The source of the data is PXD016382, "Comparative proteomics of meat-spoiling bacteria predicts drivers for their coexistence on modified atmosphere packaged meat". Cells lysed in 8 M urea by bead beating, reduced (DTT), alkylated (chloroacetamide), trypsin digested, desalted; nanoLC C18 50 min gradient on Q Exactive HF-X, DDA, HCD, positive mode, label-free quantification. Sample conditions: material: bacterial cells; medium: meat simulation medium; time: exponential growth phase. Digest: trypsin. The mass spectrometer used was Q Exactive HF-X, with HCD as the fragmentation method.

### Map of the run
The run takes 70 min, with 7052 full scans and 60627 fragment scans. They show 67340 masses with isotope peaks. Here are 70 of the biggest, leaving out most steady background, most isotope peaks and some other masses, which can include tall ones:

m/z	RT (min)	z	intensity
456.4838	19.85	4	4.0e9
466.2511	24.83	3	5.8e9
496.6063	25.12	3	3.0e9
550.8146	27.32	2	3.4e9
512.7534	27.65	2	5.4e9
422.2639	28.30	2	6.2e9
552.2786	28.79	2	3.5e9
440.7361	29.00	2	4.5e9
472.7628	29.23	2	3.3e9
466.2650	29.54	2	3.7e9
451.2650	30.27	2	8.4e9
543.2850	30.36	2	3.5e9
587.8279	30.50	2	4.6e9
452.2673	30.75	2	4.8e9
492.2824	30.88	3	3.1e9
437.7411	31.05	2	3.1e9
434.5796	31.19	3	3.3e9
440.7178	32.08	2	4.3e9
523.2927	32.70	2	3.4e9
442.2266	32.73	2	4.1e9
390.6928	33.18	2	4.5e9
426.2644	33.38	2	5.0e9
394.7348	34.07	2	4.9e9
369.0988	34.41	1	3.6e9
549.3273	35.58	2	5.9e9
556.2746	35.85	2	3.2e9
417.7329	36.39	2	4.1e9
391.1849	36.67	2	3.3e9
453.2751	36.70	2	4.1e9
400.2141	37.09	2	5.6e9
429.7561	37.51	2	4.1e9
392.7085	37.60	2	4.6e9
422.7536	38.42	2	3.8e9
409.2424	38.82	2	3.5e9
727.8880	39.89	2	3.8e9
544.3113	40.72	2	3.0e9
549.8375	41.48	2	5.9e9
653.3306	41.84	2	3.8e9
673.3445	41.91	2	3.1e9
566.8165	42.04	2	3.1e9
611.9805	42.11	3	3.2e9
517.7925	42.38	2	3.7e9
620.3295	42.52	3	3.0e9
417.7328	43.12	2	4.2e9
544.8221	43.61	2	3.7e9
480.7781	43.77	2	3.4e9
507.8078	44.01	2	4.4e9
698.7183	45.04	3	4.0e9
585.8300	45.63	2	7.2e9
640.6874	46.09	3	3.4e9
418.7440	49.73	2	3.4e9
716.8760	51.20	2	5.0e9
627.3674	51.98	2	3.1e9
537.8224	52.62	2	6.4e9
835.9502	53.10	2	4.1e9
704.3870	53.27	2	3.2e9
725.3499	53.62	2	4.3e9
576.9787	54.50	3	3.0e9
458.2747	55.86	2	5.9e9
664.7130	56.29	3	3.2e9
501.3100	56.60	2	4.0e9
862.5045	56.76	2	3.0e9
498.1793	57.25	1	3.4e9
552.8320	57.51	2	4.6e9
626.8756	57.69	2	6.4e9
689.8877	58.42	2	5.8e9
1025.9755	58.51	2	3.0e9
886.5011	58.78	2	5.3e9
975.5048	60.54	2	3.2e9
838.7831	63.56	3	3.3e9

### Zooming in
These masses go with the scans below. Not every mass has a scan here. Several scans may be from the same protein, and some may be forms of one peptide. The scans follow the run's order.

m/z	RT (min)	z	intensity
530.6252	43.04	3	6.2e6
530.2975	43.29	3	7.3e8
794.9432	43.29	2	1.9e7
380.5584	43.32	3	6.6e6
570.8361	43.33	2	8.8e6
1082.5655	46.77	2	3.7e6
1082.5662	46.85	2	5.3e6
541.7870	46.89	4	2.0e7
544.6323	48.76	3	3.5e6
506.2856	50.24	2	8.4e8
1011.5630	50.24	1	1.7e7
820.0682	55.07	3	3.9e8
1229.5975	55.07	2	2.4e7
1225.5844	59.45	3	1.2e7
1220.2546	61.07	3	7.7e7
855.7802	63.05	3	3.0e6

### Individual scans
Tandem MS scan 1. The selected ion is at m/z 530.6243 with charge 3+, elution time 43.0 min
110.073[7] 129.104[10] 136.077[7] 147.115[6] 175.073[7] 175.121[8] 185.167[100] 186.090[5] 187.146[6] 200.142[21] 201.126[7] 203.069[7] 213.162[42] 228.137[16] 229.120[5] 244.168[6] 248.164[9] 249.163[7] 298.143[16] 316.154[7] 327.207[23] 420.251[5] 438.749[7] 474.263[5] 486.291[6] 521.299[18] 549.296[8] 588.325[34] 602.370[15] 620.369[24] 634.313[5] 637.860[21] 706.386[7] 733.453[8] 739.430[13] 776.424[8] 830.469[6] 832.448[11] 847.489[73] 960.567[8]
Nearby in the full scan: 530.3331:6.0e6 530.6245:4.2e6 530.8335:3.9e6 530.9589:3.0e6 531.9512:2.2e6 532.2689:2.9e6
Annotation: 110.073: immonium H, 175.073: a2, 175.121: y1, 203.069: b2, 298.143: b3-18, 316.154: b3, 438.749: y8(2+), 474.263: y9(2+), 588.325: y11(2+), 602.370: y6, 637.860: y12(2+), 739.430: y7
Best hit: DSLVN(+0.98)LAHHGASVIR (fairly confident)
Source protein: Sucrose phosphorylase (C122C_0456, A0ABM9V2F9)

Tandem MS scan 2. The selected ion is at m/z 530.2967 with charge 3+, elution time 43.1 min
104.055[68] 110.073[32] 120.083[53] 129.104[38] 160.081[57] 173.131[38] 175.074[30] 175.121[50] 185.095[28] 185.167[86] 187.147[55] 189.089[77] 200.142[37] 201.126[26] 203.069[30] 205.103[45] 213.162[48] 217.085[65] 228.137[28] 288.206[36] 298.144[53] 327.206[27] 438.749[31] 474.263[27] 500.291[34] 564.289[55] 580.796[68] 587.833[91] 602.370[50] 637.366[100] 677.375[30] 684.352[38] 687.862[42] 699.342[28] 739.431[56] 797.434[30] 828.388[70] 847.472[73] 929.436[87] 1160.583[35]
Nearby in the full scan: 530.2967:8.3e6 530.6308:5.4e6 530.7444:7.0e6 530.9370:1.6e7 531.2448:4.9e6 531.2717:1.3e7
Compared with scan 1, this peptide measures about 0.98 Da lighter. Recurring here: that scan's b2, y1, y6, y7 and y8(2+). Moved by the same mass, divided by the ion's charge: scan 1's y11(2+) to 587.833, y12(2+) to 637.366.
Annotation: 110.073: immonium H, 175.074: a2, 175.121: y1, 203.069: b2, 288.206: y2, 298.144: b3-18, 327.206: int LVN, 438.749: y8(2+), 587.833: y11(2+), 602.370: y6, 637.366: y12(2+), 739.431: y7
Best hit: DSLVNLAHHGASVIR (confident)
Source protein: Sucrose phosphorylase (C122C_0456, A0ABM9V2F9)

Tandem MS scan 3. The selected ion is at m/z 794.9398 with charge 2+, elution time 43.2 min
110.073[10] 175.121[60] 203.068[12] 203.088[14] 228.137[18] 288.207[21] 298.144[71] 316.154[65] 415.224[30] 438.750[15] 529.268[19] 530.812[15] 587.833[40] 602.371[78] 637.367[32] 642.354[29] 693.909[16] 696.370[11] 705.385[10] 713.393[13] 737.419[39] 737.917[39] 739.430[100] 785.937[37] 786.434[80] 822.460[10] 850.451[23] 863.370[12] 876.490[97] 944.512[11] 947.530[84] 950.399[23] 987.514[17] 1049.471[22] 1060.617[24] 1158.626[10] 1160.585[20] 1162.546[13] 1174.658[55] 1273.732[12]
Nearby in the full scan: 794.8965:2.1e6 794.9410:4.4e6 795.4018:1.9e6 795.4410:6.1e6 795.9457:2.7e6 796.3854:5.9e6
Same neutral mass as scan 2, at another charge and at about the same time. The peaks in common include scan 2's b2, y1, y2, y6, y7, y8(2+), y11(2+) and y12(2+).
Annotation: 110.073: immonium H, 175.121: y1, 203.068: b2, 228.137: int NL, 288.207: y2, 298.144: b3-18, 316.154: b3, 415.224: b4, 438.750: y8(2+), 529.268: b5, 530.812: y10(2+), 587.833: y11(2+), 602.371: y6, 637.367: y12(2+), 642.354: b6, 693.909: y13(2+), 696.370: b7-17, 713.393: b7, 739.430: y7, 785.937: precursor-18(2+), 786.434: precursor-17(2+), 822.460: a8, 850.451: b8, 876.490: y8, 947.530: y9, 987.514: b9, 1060.617: y10, 1174.658: y11, 1273.732: y12
Best hit: DSLVNLAHHGASVIR (confident)
Source protein: Sucrose phosphorylase (C122C_0456, A0ABM9V2F9)

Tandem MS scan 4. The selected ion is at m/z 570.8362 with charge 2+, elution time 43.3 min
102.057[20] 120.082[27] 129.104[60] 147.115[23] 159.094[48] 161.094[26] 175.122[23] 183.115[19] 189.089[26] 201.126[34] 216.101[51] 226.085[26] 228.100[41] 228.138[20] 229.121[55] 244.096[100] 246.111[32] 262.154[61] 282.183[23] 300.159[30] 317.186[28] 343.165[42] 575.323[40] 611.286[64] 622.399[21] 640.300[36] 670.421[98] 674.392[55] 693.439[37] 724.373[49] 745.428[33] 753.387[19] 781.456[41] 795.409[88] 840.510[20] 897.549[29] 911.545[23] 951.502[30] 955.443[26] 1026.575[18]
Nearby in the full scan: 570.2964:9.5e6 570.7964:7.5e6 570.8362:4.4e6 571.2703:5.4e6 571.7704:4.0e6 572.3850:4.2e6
Annotation: 120.082: immonium F, 129.104: y1-18, 147.115: y1, 201.126: a2, 229.121: b2, 300.159: b3, 622.399: y5, 693.439: y6, 840.510: y7, 911.545: y8, 1026.575: y9
Best hit: LDAFAYAIKK with an M+1 precursor (confident)
Source protein: Sucrose phosphorylase (C122C_0456, A0ABM9V2F9)

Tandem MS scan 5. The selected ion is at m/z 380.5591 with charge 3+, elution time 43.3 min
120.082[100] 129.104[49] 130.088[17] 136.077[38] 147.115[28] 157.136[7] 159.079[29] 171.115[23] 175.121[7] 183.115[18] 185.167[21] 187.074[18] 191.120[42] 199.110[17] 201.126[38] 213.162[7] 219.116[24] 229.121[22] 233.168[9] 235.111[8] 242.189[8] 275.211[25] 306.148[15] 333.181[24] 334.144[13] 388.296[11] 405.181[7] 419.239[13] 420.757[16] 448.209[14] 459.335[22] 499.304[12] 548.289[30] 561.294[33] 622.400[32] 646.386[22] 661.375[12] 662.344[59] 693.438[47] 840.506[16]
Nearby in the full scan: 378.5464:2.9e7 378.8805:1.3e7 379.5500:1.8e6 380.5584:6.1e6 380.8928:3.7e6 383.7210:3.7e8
Annotation: 120.082: immonium F, 129.104: y1-18, 130.088: y1-17, 136.077: immonium Y, 147.115: y1, 159.079: int DA-28, 187.074: int DA, 191.120: int AF-28, 201.126: a2, 219.116: int AF, 229.121: b2, 235.111: int AY, 242.189: int IK, 275.211: y2, 306.148: int AYA, 334.144: int DAF, 388.296: y3, 405.181: int DAFA, 420.757: y7(2+), 459.335: y4, 622.400: y5, 693.438: y6, 840.506: y7
Best hit: LDAFAYAIKK (confident)
Source protein: Sucrose phosphorylase (C122C_0456, A0ABM9V2F9)

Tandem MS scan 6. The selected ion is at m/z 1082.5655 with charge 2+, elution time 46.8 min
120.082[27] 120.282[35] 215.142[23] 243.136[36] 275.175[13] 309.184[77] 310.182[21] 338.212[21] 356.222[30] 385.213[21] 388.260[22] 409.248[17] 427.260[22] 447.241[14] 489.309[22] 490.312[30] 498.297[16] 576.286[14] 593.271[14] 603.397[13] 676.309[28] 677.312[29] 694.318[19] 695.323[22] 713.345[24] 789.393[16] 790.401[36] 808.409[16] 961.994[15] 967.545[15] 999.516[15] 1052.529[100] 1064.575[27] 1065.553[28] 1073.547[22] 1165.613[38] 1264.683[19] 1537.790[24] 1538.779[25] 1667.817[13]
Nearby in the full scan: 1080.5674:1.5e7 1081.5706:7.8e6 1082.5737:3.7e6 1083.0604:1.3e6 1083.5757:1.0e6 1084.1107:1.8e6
Annotation: 215.142: a2, 243.136: b2, 310.182: y2, 338.212: b3-18, 356.222: b3, 385.213: int LAAE, 409.248: b4-18, 427.260: b4, 447.241: y3, 498.297: b5, 576.286: y4, 713.345: y5, 999.516: b10, 1052.529: y8, 1165.613: y9, 1264.683: y10, 1537.790: y13
Best hit: EILAAEGSEVLPEIHEHYK (confident)
Source protein: Sucrose phosphorylase (C122C_0456, A0ABM9V2F9)

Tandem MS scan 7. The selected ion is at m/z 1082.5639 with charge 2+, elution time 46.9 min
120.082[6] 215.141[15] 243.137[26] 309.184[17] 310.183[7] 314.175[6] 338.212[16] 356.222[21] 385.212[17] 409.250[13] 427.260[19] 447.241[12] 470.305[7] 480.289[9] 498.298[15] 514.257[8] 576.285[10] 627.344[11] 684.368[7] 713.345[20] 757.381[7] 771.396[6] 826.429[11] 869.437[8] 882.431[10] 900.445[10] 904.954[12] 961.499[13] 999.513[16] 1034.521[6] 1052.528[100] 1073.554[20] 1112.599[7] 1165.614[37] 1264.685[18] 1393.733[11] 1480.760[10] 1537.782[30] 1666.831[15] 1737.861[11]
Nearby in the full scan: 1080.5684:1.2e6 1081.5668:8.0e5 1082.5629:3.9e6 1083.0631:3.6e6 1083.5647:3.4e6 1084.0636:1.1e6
Same precursor as scan 6 and at about the same time. The peaks in common include scan 6's y2, y3, y4, y5, y8, y9, y10 and y13.
Annotation: 215.141: a2, 243.137: b2, 310.183: y2, 338.212: b3-18, 356.222: b3, 385.212: int LAAE, 409.250: b4-18, 427.260: b4, 447.241: y3, 470.305: a5, 480.289: b5-18, 498.298: b5, 576.285: y4, 627.344: b6, 684.368: b7, 713.345: y5, 771.396: b8, 826.429: y6, 869.437: y15(2+), 882.431: b9-18, 900.445: b9, 904.954: y16(2+), 961.499: y17(2+), 999.513: b10, 1034.521: y8-18, 1052.528: y8, 1073.554: precursor-18(2+), 1112.599: b11, 1165.614: y9, 1264.685: y10, 1393.733: y11, 1480.760: y12, 1537.782: y13, 1666.831: y14, 1737.861: y15
Best hit: EILAAEGSEVLPEIHEHYK (confident)
Source protein: Sucrose phosphorylase (C122C_0456, A0ABM9V2F9)

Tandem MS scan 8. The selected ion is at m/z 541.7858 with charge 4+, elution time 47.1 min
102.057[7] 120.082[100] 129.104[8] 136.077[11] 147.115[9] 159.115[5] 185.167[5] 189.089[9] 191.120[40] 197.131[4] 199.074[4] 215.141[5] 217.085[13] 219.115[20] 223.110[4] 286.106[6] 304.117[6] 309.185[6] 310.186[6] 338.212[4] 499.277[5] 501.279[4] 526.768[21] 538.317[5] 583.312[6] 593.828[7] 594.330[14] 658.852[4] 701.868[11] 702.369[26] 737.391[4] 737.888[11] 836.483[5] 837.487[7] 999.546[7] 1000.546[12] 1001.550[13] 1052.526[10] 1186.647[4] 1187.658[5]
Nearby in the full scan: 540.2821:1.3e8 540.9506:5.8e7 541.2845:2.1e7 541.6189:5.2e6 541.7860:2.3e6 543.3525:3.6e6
Annotation: 102.057: a1, 129.104: y1-18, 136.077: immonium Y, 147.115: y1, 215.141: a2, 338.212: b3-18, 526.768: y8(2+), 583.312: y9(2+), 1052.526: y8
Best hit: EILAAEGSEVLPEIHEHYK (tentative)
Source protein: Sucrose phosphorylase (C122C_0456, A0ABM9V2F9), if the peptide is right

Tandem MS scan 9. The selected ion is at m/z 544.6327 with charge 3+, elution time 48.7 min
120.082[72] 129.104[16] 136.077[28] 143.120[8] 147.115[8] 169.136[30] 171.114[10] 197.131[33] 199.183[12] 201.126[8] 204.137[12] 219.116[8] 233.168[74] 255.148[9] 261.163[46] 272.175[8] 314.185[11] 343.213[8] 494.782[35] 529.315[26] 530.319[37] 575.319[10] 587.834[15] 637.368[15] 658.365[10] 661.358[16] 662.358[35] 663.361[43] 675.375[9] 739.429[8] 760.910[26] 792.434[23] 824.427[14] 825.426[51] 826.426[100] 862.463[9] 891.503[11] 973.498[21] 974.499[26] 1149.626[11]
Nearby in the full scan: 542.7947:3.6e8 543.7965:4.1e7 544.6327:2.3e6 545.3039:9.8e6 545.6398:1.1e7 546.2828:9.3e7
Annotation: no assignments
Best hit: no reliable match

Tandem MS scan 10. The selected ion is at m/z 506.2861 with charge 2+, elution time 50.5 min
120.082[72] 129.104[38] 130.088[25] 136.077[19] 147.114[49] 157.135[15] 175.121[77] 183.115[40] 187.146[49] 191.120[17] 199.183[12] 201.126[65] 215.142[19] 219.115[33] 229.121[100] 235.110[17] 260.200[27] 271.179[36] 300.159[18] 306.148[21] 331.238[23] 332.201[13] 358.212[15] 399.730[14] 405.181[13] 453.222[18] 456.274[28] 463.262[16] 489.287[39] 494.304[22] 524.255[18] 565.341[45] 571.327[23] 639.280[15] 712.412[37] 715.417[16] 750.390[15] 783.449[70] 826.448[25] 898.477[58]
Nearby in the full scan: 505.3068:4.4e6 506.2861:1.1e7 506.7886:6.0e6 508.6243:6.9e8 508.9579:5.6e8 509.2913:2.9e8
Relative to scan 5, this peptide measures about 128.10 Da lighter. The peaks in common include scan 5's b2 and y1. Shifted by that mass: that scan's y3 to 260.200 (y2 here), y4 to 331.238 (y3 here), y5 to 494.304 (y4 here), y6 to 565.341 (y5 here), y7 to 712.412 (y6 here).
Annotation: 120.082: immonium F, 129.104: y1-18, 130.088: y1-17, 136.077: immonium Y, 147.114: y1, 191.120: int AF-28, 201.126: a2, 219.115: int AF, 229.121: b2, 235.110: int AY, 260.200: y2, 300.159: b3, 306.148: int AYA, 331.238: y3, 405.181: int DAFA, 453.222: int AFAY, 494.304: y4, 565.341: y5, 712.412: y6, 783.449: y7, 898.477: y8
Best hit: LDAFAYAIK (confident)
Source protein: Sucrose phosphorylase (C122C_0456, A0ABM9V2F9)

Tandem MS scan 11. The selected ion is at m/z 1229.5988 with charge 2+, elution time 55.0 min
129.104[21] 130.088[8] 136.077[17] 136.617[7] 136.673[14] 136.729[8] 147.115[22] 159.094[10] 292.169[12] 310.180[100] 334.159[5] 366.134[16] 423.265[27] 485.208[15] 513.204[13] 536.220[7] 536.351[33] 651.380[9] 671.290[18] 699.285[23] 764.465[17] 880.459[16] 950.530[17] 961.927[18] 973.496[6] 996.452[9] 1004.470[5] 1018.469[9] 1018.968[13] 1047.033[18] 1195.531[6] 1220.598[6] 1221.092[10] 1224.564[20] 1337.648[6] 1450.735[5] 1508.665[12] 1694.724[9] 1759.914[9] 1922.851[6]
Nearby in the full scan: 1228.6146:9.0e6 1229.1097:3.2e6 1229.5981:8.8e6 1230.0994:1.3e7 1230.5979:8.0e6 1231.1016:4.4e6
Annotation: 129.104: y1-18, 130.088: y1-17, 136.077: immonium Y, 147.115: y1, 159.094: immonium W, 292.169: y2-18, 310.180: y2, 334.159: int FW, 366.134: b3, 423.265: y3, 485.208: a4, 513.204: b4, 536.220: int SDFW, 536.351: y4, 651.380: y5, 671.290: a5, 699.285: b5, 764.465: y6, 880.459: y15(2+), 950.530: y8, 961.927: b16(2+), 973.496: y16(2+), 1018.469: b17(2+), 1018.968: b17(2+)+i, 1047.033: y17(2+), 1195.531: b9, 1220.598: precursor-18(2+), 1221.092: precursor-17(2+), 1508.665: b12, 1694.724: b14, 1759.914: y15, 1922.851: b16
Best hit: YSDFWPENRPTDADIDLIYK (confident)
Source protein: Sucrose phosphorylase (C122C_0456, A0ABM9V2F9)

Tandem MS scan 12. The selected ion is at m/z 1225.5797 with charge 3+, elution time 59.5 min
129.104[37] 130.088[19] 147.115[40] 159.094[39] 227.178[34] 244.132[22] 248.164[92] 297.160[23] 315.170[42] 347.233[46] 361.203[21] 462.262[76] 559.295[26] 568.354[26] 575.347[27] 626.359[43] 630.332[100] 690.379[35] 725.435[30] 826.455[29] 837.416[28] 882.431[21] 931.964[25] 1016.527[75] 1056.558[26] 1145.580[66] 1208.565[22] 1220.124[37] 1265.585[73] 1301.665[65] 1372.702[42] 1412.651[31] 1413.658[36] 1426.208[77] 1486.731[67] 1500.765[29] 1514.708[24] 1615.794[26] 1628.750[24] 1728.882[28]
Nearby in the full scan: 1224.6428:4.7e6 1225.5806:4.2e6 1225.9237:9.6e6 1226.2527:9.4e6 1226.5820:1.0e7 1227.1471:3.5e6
Annotation: 129.104: y1-18, 130.088: y1-17, 147.115: y1, 159.094: immonium W, 244.132: b2, 248.164: y2, 297.160: b3-18, 315.170: b3, 347.233: y3, 462.262: y4, 559.295: b5, 575.347: y5, 630.332: b6, 690.379: y6, 826.455: b8, 837.416: y7, 1056.558: b10-18, 1208.565: y10, 1265.585: y11, 1412.651: y12, 1413.658: y12+i, 1514.708: y27-17(2+)
Best hit: DKAPFAPVTFADGTTDQVWNTFGDQQM(+15.99)DLDVTK (fairly confident)
Source protein: Sucrose phosphorylase (C122C_0456, A0ABM9V2F9)

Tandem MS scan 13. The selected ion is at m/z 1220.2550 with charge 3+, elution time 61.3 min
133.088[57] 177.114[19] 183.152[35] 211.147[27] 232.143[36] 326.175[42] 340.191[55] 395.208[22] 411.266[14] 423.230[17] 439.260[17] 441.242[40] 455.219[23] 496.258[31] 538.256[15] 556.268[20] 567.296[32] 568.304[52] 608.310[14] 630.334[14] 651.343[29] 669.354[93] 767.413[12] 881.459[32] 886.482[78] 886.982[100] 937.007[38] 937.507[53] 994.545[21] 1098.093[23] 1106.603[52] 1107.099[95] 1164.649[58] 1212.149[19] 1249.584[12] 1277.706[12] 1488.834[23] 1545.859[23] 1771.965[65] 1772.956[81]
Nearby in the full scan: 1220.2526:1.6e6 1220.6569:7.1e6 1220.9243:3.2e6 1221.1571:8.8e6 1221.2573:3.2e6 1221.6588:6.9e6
Annotation: 630.334: b6, 1249.584: y11
Best hit: DKAPFAPVTFADGTTDQVWNTFGDQQMDLDVTK (tentative)
Source protein: Sucrose phosphorylase (C122C_0456, A0ABM9V2F9), if the peptide is right

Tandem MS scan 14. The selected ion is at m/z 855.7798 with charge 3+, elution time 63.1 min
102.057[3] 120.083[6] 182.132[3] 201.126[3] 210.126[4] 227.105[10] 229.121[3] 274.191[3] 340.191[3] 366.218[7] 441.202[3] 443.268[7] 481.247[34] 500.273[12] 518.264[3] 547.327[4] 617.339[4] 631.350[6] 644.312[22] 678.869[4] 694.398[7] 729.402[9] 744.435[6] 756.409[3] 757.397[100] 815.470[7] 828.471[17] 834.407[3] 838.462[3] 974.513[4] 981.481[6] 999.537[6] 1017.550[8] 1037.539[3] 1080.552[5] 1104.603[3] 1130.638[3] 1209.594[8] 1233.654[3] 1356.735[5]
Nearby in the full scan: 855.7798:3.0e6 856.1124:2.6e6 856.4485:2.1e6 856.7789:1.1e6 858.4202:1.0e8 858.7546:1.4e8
Annotation: 102.057: immonium E, 120.083: immonium F, 274.191: y2, 340.191: b3-17, 500.273: y8-18(2+), 518.264: y4, 631.350: y5, 678.869: y11(2+), 744.435: y6, 815.470: y7, 834.407: b7, 981.481: b8, 999.537: y8-18, 1017.550: y8, 1080.552: b9, 1130.638: y9, 1209.594: b10, 1356.735: y11
Best hit: KLDTNDFFVEPEIW(+15.99)AILDEVR (fairly confident)
Source protein: Sucrose phosphorylase (C122C_0456, A0ABM9V2F9)

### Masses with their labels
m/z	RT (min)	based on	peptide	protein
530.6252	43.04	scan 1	DSLVN(+0.98)LAHHGASVIR	Sucrose phosphorylase (A0ABM9V2F9)
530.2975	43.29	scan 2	DSLVNLAHHGASVIR	Sucrose phosphorylase (A0ABM9V2F9)
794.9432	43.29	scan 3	DSLVNLAHHGASVIR	Sucrose phosphorylase (A0ABM9V2F9)
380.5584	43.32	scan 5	LDAFAYAIKK	Sucrose phosphorylase (A0ABM9V2F9)
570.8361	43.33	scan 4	LDAFAYAIKK with an M+1 precursor	Sucrose phosphorylase (A0ABM9V2F9)
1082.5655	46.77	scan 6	EILAAEGSEVLPEIHEHYK	Sucrose phosphorylase (A0ABM9V2F9)
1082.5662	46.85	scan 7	EILAAEGSEVLPEIHEHYK	Sucrose phosphorylase (A0ABM9V2F9)
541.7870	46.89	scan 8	EILAAEGSEVLPEIHEHYK (uncertain)	Sucrose phosphorylase (A0ABM9V2F9), if the peptide is right
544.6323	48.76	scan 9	unassigned	-
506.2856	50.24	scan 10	LDAFAYAIK	Sucrose phosphorylase (A0ABM9V2F9)
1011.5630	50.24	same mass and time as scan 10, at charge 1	LDAFAYAIK	Sucrose phosphorylase (A0ABM9V2F9)
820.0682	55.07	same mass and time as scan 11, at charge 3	YSDFWPENRPTDADIDLIYK	Sucrose phosphorylase (A0ABM9V2F9)
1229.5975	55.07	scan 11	YSDFWPENRPTDADIDLIYK	Sucrose phosphorylase (A0ABM9V2F9)
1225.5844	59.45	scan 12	DKAPFAPVTFADGTTDQVWNTFGDQQM(+15.99)DLDVTK	Sucrose phosphorylase (A0ABM9V2F9)
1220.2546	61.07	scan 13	DKAPFAPVTFADGTTDQVWNTFGDQQMDLDVTK (uncertain)	Sucrose phosphorylase (A0ABM9V2F9), if the peptide is right
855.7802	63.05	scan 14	KLDTNDFFVEPEIW(+15.99)AILDEVR	Sucrose phosphorylase (A0ABM9V2F9)

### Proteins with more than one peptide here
- Scans 1, 2, 3, 4, 5, 6, 7, 10, 11, 12 and 14: 7 peptides of Sucrose phosphorylase (C122C_0456, A0ABM9V2F9). These scans cover residues 115-134, 137-169 and 178-241 of its 483 residues. Scans 8 and 13 may belong here too.